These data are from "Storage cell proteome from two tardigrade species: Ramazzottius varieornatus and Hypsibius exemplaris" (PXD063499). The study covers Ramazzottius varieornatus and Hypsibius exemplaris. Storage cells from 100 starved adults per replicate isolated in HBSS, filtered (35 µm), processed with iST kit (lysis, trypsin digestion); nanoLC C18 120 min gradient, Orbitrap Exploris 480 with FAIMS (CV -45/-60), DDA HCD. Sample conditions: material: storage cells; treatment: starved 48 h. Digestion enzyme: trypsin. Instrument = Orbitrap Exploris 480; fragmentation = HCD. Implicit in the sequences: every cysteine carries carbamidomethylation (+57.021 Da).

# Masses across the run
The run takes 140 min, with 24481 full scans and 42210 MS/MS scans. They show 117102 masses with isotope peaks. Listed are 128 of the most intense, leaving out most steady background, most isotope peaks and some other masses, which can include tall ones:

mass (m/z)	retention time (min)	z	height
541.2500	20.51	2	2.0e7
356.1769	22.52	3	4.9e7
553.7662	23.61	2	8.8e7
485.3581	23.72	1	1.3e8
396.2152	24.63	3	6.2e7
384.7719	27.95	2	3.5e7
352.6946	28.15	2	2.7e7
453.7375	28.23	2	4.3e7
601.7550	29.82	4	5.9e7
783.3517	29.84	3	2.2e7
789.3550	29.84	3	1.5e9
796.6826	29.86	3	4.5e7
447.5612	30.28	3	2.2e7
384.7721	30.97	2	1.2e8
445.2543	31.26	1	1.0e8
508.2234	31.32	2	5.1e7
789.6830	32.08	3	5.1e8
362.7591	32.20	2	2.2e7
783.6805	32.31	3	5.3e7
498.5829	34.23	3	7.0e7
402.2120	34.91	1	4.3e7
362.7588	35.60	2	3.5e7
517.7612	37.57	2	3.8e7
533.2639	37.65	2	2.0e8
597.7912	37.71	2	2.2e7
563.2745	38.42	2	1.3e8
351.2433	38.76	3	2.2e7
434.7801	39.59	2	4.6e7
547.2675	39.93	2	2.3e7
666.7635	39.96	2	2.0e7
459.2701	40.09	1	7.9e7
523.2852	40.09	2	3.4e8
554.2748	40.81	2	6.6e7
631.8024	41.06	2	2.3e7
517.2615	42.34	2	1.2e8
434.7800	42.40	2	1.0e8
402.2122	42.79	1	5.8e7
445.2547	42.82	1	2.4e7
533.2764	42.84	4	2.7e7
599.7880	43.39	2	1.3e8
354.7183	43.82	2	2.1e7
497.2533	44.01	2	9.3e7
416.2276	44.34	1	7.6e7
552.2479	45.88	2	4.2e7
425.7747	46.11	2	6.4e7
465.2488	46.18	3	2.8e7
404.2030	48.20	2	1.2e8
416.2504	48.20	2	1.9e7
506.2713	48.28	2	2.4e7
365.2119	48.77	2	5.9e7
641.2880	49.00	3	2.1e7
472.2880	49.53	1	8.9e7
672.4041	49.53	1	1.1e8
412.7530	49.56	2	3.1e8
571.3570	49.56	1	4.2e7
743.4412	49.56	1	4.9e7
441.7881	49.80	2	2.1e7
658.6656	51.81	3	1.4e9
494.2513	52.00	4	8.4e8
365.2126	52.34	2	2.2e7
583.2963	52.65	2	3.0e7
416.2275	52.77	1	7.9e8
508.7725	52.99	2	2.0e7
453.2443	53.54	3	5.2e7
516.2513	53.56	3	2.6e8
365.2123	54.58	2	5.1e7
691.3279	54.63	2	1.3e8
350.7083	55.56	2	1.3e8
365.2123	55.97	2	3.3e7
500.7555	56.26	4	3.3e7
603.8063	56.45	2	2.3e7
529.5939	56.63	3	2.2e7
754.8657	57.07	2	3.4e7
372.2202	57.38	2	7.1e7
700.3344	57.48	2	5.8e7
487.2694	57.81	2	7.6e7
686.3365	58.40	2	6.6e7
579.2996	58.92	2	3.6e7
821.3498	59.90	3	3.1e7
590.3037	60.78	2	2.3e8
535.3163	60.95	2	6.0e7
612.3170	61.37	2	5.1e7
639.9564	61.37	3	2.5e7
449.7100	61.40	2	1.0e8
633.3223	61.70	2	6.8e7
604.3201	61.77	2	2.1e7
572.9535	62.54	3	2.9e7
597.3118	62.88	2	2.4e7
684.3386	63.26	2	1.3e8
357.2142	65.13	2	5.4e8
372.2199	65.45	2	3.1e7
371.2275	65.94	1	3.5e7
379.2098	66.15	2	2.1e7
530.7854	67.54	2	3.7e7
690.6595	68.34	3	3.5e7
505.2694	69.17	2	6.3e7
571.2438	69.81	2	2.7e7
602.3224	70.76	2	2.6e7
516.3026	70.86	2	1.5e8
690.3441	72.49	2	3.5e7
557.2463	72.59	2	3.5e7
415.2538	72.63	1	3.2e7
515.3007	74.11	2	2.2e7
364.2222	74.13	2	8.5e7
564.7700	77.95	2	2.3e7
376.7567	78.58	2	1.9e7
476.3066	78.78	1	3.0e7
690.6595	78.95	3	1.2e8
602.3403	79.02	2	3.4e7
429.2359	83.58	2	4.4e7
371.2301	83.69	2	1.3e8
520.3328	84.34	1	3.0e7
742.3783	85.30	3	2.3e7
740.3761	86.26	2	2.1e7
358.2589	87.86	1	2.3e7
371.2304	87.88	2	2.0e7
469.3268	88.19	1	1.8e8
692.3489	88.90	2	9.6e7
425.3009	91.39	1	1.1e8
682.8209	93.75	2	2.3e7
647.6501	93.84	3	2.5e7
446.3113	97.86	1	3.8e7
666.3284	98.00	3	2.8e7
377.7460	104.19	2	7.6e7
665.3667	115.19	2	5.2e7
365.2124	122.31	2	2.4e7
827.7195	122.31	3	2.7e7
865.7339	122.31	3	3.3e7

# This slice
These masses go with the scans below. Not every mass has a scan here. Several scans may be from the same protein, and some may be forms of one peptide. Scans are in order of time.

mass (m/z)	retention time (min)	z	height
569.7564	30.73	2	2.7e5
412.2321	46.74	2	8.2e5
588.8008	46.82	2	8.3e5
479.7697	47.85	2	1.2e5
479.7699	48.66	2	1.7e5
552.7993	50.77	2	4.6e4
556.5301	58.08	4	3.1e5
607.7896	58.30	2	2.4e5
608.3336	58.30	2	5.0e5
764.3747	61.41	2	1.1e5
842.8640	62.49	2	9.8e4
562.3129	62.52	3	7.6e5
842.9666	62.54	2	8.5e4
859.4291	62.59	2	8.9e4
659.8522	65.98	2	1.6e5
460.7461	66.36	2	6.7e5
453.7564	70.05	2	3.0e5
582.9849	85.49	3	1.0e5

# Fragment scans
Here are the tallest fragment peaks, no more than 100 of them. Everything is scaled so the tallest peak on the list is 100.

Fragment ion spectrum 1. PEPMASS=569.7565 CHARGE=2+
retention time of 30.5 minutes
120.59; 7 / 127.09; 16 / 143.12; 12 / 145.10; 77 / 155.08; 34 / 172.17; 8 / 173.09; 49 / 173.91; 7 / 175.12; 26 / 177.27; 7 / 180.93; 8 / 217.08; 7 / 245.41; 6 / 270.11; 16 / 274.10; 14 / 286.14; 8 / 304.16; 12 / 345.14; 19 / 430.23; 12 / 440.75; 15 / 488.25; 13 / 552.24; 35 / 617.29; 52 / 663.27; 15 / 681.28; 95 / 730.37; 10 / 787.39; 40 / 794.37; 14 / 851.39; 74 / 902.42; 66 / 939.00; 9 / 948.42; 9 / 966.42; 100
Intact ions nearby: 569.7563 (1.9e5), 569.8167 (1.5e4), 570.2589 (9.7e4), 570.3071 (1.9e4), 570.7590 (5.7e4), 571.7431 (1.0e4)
ID: ATDGLEM[+15.9949]TER
Chance of being right: 0.99
Matched peaks: 175.12 y1, 304.16 y2, 552.24 y4, 681.28 y5, 794.37 y6, 851.39 y7, 966.42 y8, 173.09 b2, 345.14 b4, 488.25 y4-CH4SO, 663.27 y5-H2O, 730.37 y6-CH4SO, 902.42 y8-CH4SO, 948.42 y8-H2O, 155.08 b2-H2O, 270.11 b3-H2O, 145.10 a2, 274.10 TDG internal, 286.14 DGL internal

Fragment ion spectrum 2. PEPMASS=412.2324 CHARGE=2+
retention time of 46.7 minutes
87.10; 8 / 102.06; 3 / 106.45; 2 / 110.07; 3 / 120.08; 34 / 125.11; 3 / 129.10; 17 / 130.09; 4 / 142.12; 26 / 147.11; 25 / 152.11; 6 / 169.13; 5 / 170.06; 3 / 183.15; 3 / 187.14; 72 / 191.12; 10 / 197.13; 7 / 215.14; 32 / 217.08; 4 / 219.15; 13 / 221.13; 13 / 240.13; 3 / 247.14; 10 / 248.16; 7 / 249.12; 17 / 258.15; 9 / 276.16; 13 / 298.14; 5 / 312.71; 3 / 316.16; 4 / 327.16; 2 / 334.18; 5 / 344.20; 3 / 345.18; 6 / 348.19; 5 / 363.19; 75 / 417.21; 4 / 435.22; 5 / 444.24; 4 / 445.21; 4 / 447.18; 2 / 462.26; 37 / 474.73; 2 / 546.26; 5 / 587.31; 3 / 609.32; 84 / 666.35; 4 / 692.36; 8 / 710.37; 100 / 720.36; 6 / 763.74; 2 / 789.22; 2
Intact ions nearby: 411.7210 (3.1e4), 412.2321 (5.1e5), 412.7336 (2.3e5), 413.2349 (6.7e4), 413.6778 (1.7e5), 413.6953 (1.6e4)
ID: ITFVSEK
Chance of being right: 0.98
Matched peaks: 147.11 y1, 276.16 y2, 363.19 y3, 462.26 y4, 609.32 y5, 710.37 y6, 215.14 b2, 129.10 y1-H2O, 130.09 y1-NH3, 258.15 y2-H2O, 345.18 y3-H2O, 444.24 y4-H2O, 692.36 y6-H2O, 197.13 b2-H2O, 187.14 a2, 217.08 SE internal, 219.15 FV-CO internal, 221.13 TF-CO internal, 247.14 FV internal, 249.12 TF internal, 316.16 FVS-H2O internal, 334.18 FVS internal, 348.19 TFV internal, 435.22 TFVS internal, 102.06 Imm-E, 120.08 Imm-F

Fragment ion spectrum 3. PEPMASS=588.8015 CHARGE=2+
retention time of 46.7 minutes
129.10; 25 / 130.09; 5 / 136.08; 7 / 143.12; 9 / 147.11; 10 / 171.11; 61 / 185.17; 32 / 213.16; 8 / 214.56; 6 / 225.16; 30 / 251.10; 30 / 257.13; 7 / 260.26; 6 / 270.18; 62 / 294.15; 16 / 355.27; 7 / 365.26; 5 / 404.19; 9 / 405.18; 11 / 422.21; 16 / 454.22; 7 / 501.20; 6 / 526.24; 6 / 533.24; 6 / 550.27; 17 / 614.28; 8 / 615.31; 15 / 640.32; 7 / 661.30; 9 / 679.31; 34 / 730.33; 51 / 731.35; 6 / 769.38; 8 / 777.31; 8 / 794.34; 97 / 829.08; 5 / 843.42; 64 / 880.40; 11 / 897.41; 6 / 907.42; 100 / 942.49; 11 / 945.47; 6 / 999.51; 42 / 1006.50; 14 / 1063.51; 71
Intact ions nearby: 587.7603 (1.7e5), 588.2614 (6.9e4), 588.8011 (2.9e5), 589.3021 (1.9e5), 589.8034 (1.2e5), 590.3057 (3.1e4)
ID: IGVLDEQQM[+15.9949]K
Chance of being right: 0.99
Matched peaks: 147.11 y1, 294.15 y2, 422.21 y3, 550.27 y4, 679.31 y5, 794.34 y6, 907.42 y7, 454.22 y7++, 1006.50 y8, 1063.51 y9, 171.11 b2, 270.18 b3, 129.10 y1-H2O, 130.09 y1-NH3, 404.19 y3-H2O, 405.18 y3-NH3, 533.24 y4-NH3, 615.31 y5-CH4SO, 661.30 y5-H2O, 730.33 y6-CH4SO, 777.31 y6-NH3, 843.42 y7-CH4SO, 942.49 y8-CH4SO, 999.51 y9-CH4SO, 365.26 b4-H2O, 143.12 a2, 185.17 VL-CO internal, 213.16 VL internal, 257.13 QQ internal, 501.20 DEQQ internal

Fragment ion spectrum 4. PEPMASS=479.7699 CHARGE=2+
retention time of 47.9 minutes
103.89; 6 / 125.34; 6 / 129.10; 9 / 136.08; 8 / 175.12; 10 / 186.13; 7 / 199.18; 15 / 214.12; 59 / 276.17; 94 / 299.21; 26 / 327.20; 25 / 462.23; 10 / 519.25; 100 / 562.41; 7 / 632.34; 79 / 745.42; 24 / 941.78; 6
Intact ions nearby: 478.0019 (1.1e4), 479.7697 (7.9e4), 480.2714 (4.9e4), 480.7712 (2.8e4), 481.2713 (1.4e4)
ID: GGVILGADTR
Chance of being right: 0.99
Matched peaks: 175.12 y1, 276.17 y2, 462.23 y4, 519.25 y5, 632.34 y6, 745.42 y7, 214.12 b3, 327.20 b4, 186.13 a3, 299.21 a4

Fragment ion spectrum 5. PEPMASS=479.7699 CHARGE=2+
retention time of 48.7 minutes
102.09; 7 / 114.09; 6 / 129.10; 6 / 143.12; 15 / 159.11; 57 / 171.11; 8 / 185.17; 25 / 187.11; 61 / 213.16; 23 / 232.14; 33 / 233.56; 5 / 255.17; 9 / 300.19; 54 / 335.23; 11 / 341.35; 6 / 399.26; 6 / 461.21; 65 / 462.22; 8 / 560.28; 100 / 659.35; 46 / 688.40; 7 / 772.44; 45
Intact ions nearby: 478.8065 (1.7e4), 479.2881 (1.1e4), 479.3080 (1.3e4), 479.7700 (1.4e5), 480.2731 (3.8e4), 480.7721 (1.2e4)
ID: SVLVVGGDGR
Chance of being right: 0.99
Matched peaks: 232.14 y2, 461.21 y5, 560.28 y6, 659.35 y7, 772.44 y8, 187.11 b2, 300.19 b3, 399.26 b4, 159.11 a2, 185.17 VL-CO internal, 213.16 VL internal

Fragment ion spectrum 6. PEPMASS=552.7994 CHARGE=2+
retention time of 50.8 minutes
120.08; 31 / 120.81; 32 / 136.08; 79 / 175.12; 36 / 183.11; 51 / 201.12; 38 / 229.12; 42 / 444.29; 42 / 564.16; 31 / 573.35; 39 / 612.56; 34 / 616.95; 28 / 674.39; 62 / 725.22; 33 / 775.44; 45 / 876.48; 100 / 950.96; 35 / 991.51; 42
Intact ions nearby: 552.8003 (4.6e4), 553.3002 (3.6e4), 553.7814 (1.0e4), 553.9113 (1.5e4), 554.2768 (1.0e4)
ID: LDTTTEGIVR
Chance of being right: 0.99
Matched peaks: 175.12 y1, 444.29 y4, 573.35 y5, 674.39 y6, 775.44 y7, 876.48 y8, 991.51 y9, 229.12 b2, 201.12 a2

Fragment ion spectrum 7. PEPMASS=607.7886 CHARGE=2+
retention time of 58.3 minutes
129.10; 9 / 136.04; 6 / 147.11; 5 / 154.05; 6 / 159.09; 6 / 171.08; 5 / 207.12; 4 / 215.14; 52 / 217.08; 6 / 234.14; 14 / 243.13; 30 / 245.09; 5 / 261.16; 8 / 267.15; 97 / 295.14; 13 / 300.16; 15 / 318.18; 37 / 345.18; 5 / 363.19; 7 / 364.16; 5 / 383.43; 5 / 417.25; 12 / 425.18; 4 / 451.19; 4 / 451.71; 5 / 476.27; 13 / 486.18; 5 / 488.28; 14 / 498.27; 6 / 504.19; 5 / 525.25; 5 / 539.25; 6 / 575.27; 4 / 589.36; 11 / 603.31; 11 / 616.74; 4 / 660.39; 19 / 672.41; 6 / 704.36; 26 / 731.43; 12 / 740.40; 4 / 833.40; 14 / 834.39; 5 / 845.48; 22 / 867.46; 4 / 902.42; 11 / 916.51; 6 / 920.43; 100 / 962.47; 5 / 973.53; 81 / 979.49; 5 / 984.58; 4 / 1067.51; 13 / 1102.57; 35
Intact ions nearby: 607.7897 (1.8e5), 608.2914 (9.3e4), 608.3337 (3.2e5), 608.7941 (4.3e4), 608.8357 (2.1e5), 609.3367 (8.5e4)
ID: FFSETDAVGGGK
Chance of being right: 0.99
Matched peaks: 147.11 y1, 261.16 y3, 318.18 y4, 417.25 y5, 488.28 y6, 603.31 y7, 704.36 y8, 833.40 y9, 920.43 y10, 1067.51 y11, 295.14 b2, 129.10 y1-H2O, 902.42 y10-H2O, 451.71 y10-H2O++, 525.25 y11-H2O++, 364.16 b3-H2O, 267.15 a2, 217.08 SE internal
Probable co-eluting peptide: IEGANAALLESK, 2+, precursor 608.33. Ions: 234.14 y2, 243.13 b2, 300.16 b3, 363.19 y3, 476.27 y4, 589.36 y5, 660.39 y6, 731.43 y7, 740.40 b8, 845.48 y8, 916.51 y9, 973.53 y10, 1102.57 y11

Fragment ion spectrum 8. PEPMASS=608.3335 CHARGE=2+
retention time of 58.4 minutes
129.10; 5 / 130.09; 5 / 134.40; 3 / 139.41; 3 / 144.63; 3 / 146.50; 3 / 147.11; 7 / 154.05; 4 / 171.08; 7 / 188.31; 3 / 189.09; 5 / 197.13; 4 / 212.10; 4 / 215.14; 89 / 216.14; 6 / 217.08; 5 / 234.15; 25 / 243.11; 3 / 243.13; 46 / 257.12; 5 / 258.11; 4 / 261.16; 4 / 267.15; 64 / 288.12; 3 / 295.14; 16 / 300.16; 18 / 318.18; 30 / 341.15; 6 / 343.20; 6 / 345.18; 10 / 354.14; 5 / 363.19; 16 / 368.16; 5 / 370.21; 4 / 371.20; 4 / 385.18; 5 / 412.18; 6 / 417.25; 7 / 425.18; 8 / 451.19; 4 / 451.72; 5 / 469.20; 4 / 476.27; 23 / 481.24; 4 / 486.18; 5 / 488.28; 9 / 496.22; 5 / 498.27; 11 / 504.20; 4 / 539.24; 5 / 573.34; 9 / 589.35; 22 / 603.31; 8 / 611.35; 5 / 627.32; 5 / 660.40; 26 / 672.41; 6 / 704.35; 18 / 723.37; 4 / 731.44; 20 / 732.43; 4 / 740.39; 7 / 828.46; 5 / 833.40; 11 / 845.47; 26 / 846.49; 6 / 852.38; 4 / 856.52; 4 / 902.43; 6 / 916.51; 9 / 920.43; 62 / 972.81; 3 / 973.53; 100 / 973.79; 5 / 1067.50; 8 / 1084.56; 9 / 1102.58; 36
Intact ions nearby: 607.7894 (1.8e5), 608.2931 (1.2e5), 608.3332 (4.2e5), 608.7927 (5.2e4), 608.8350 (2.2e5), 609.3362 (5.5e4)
ID: IEGANAALLESK
Chance of being right: 0.99
Matched peaks: 147.11 y1, 234.15 y2, 363.19 y3, 476.27 y4, 589.35 y5, 660.40 y6, 731.44 y7, 845.47 y8, 916.51 y9, 973.53 y10, 1102.58 y11, 243.13 b2, 300.16 b3, 371.20 b4, 627.32 b7, 740.39 b8, 129.10 y1-H2O, 130.09 y1-NH3, 345.18 y3-H2O, 828.46 y8-NH3, 1084.56 y11-H2O, 539.24 b6-NH3, 723.37 b8-NH3, 215.14 a2, 343.20 a4, 189.09 ES-CO internal, 217.08 ES internal, 243.11 GAN internal, 257.12 ANA internal, 258.11 EGA internal, 370.21 NAAL internal
Probable co-eluting peptide: FFSETDAVGGGK, 2+, precursor 607.79. Ions: 261.16 y3, 295.14 b2, 318.18 y4, 417.25 y5, 488.28 y6, 603.31 y7, 704.35 y8, 833.40 y9, 920.43 y10, 1067.50 y11

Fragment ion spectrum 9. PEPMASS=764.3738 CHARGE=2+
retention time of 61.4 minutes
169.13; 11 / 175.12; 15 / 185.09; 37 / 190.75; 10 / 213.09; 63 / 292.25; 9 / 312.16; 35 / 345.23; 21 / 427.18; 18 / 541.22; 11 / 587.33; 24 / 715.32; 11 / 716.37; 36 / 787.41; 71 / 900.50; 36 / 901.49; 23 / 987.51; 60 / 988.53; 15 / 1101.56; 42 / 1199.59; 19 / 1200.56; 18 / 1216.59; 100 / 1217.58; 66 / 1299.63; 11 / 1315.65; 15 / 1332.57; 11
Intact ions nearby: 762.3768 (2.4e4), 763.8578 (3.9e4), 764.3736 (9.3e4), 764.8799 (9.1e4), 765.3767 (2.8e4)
ID: DPVDNSLAENQGIR
Chance of being right: 0.99
Matched peaks: 175.12 y1, 345.23 y3, 587.33 y5, 716.37 y6, 787.41 y7, 900.50 y8, 987.51 y9, 1101.56 y10, 1216.59 y11, 1315.65 y12, 213.09 b2, 312.16 b3, 427.18 b4, 541.22 b5, 185.09 a2

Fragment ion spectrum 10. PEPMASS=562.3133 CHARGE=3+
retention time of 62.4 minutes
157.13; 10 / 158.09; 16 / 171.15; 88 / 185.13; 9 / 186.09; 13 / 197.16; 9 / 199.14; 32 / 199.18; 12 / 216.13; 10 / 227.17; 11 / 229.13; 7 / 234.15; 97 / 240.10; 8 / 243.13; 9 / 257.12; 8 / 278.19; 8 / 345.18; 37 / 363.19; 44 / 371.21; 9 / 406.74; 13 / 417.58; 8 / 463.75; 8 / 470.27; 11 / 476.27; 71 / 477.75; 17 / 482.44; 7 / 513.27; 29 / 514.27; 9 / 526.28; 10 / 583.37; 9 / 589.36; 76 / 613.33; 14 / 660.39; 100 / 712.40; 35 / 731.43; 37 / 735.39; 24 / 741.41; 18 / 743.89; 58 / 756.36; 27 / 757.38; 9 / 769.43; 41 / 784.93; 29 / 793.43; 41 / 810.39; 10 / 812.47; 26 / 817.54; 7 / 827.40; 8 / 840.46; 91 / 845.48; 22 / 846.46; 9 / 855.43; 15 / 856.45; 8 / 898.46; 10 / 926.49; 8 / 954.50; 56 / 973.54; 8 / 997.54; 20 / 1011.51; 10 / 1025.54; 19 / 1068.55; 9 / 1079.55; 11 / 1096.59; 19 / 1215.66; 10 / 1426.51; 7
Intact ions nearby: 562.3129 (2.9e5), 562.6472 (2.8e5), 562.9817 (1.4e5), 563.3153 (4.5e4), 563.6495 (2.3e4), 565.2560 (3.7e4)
Relative to scan 8, this peptide measures about 469.27 Da heavier. Shared peaks include scan 8's y2, y3, y4, y5, y6, y7, y8 and y10. Moved by the same mass: scan 8's b2 to 712.40 (b6 here), b3 to 769.43 (b7 here), b4 to 840.46 (b8 here), b7 to 1096.59 (b11 here).
ID: VVDRIEGANAALLESK
Chance of being right: 0.99
Matched peaks: 234.15 y2, 363.19 y3, 476.27 y4, 589.36 y5, 660.39 y6, 731.43 y7, 845.48 y8, 973.54 y10, 1215.66 y12, 743.89 y14++, 793.43 y15++, 199.14 b2, 470.27 b4, 583.37 b5, 712.40 b6, 769.43 b7, 840.46 b8, 954.50 b9, 477.75 b9++, 1025.54 b10, 513.27 b10++, 1096.59 b11, 216.13 y2-H2O, 345.18 y3-H2O, 735.39 y14-NH3++, 784.93 y15-NH3++, 1079.55 b11-NH3, 171.15 a2, 157.13 AL-CO internal, 158.09 AN-CO internal, 185.13 AL internal, 186.09 AN internal, 199.18 LL-CO internal, 227.17 LL internal, 243.13 IE internal, 257.12 ANA internal, 371.21 VDR internal

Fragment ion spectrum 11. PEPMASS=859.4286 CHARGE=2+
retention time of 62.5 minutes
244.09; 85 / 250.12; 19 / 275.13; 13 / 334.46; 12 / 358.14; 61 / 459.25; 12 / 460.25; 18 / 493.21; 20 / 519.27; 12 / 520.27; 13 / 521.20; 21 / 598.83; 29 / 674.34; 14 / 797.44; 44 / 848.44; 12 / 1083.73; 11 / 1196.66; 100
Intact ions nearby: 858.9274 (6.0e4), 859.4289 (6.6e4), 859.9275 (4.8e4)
ID: unknown

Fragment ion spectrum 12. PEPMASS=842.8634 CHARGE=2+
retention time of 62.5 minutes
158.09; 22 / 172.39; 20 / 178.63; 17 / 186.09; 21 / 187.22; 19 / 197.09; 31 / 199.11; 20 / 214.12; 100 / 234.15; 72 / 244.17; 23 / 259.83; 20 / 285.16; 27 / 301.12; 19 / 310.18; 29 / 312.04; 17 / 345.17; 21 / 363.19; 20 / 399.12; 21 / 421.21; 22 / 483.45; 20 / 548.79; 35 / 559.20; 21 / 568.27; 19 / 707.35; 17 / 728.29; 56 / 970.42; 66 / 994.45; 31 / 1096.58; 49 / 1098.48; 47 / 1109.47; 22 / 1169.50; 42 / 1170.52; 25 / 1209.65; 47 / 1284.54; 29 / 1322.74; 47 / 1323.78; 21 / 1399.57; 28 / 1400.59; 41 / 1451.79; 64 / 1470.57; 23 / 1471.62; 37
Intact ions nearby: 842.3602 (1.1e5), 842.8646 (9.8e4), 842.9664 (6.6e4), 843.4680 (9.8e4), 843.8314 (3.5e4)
ID: VNADDAQEICEEYK picked at isotope +1
Chance of being right: 0.99
Matched peaks: 310.18 y2, 568.27 y4, 728.29 y5, 970.42 y7, 1098.48 y8, 1169.50 y9, 1284.54 y10, 1399.57 y11, 214.12 b2, 285.16 b3, 421.21 y3-H2O, 197.09 b2-NH3

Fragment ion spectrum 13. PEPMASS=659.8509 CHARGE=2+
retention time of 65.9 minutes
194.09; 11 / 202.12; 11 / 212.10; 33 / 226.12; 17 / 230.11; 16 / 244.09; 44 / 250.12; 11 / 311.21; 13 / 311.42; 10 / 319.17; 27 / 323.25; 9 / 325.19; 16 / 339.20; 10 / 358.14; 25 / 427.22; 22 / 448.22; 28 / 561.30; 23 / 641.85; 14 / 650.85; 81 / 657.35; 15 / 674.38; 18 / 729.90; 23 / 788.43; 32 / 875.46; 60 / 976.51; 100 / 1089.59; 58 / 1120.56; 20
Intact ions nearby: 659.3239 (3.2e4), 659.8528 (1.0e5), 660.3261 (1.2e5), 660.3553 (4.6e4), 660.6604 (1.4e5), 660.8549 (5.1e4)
ID: QTITSNLLESGR
Chance of being right: 0.99
Matched peaks: 319.17 y3, 448.22 y4, 561.30 y5, 674.38 y6, 788.43 y7, 875.46 y8, 976.51 y9, 1089.59 y10, 230.11 b2, 657.35 y6-NH3, 212.10 b2-H2O, 325.19 b3-H2O, 427.22 b4-NH3, 202.12 a2, 650.85 precursor-H2O++

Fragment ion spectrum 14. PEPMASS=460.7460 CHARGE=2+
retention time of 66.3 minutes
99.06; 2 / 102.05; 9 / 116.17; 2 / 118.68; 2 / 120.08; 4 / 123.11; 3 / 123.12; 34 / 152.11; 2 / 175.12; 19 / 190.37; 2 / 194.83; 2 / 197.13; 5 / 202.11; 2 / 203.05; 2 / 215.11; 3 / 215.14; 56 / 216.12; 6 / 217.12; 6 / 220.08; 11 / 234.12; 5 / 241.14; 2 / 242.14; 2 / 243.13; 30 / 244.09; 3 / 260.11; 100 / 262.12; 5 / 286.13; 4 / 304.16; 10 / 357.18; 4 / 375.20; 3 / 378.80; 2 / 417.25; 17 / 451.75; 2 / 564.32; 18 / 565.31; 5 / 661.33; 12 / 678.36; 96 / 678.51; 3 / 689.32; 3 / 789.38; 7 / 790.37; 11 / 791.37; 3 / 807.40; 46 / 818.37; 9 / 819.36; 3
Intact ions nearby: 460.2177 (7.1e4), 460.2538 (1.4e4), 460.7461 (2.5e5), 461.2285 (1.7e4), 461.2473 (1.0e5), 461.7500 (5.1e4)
ID: LENFLER
Chance of being right: 0.99
Matched peaks: 175.12 y1, 304.16 y2, 417.25 y3, 564.32 y4, 678.36 y5, 807.40 y6, 243.13 b2, 357.18 b3, 661.33 y5-NH3, 789.38 y6-H2O, 790.37 y6-NH3, 215.14 a2, 244.09 EN internal, 102.05 Imm-E, 120.08 Imm-F

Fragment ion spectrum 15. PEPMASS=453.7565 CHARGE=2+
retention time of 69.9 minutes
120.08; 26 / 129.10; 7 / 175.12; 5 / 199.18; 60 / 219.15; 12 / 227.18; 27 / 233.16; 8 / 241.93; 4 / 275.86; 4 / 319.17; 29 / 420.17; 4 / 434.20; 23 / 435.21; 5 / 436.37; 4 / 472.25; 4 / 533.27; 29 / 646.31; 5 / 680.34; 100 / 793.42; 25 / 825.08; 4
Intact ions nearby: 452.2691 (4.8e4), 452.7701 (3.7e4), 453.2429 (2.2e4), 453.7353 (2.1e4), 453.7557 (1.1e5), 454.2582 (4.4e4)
ID: ILFVDGSR
Chance of being right: 0.99
Matched peaks: 175.12 y1, 319.17 y3, 434.20 y4, 533.27 y5, 680.34 y6, 793.42 y7, 227.18 b2, 199.18 a2, 120.08 Imm-F

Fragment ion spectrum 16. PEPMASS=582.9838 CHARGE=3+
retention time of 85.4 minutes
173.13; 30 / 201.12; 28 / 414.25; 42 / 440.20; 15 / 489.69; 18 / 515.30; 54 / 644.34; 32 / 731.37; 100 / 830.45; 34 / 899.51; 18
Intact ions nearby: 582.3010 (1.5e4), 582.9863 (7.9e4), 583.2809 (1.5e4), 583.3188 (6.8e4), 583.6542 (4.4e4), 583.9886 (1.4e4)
ID: VTNIQITFVSETPAAR
Chance of being right: 0.90
Matched peaks: 414.25 y4, 515.30 y5, 644.34 y6, 731.37 y7, 830.45 y8, 201.12 b2, 899.51 b8-H2O, 173.13 a2

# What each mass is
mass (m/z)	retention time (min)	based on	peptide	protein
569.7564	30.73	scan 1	ATDGLEM[+15.9949]TER	Uncharacterized protein (A0A9X6NAR3)
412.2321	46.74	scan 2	ITFVSEK	Uncharacterized protein (A0A9X6NAR3)
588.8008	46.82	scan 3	IGVLDEQQM[+15.9949]K	Small ribosomal subunit protein uS4 (A0A1W0X167)
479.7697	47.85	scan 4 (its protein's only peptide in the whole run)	GGVILGADTR	Proteasome subunit beta (A0A1W0W963) (rests on one peptide)
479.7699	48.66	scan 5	SVLVVGGDGR	phosphoglucomutase (alpha-D-glucose-1,6-bisphosphate-dependent) (A0A1W0XDY0)
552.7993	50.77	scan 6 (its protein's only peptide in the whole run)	LDTTTEGIVR	V-type proton ATPase subunit C (A0A1W0WDK1) (rests on one peptide)
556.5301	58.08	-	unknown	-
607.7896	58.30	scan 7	FFSETDAVGGGK	Uncharacterized protein (A0A9X6NAR3)
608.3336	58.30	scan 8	IEGANAALLESK	Peptide-N(4)-(N-acetyl-beta-glucosaminyl)asparagine amidase (A0A9X6NAG0)
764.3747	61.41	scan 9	DPVDNSLAENQGIR	phosphoglucomutase (alpha-D-glucose-1,6-bisphosphate-dependent) (A0A1W0XDY0)
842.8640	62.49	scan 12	VNADDAQEICEEYK picked at isotope +1	Peptide-N(4)-(N-acetyl-beta-glucosaminyl)asparagine amidase (A0A9X6NAG0)
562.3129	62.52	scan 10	VVDRIEGANAALLESK	Peptide-N(4)-(N-acetyl-beta-glucosaminyl)asparagine amidase (A0A9X6NAG0)
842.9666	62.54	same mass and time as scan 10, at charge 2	VVDRIEGANAALLESK	Peptide-N(4)-(N-acetyl-beta-glucosaminyl)asparagine amidase (A0A9X6NAG0)
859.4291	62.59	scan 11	unknown	-
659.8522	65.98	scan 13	QTITSNLLESGR	Uncharacterized protein (A0A9X6NAR3)
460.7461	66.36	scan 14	LENFLER	Small ribosomal subunit protein uS4 (A0A1W0X167)
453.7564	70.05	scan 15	ILFVDGSR	phosphoglucomutase (alpha-D-glucose-1,6-bisphosphate-dependent) (A0A1W0XDY0)
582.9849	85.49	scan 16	VTNIQITFVSETPAAR	Uncharacterized protein (A0A9X6NAR3)

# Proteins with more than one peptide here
- Scans 1, 2, 7, 13 and 16: 5 peptides of Uncharacterized protein (BV898_14510, A0A9X6NAR3). These scans cover residues 74-80, 209-224, 333-344, 547-556 and 607-618 of its 887 residues.
- Scans 3 and 14: 2 peptides of Small ribosomal subunit protein uS4 (BV898_04959, A0A1W0X167). These scans cover residues 113-122 and 131-137 of its 225 residues.
- Scans 5, 9 and 15: 3 peptides of phosphoglucomutase (alpha-D-glucose-1,6-bisphosphate-dependent) (BV898_00509, A0A1W0XDY0). These scans cover residues 58-67 and 484-505 of its 568 residues.
- Scans 8, 10 and 12: 3 peptides of Peptide-N(4)-(N-acetyl-beta-glucosaminyl)asparagine amidase (BV898_15239, A0A9X6NAG0). These scans cover residues 87-100 and 115-130 of its 136 residues.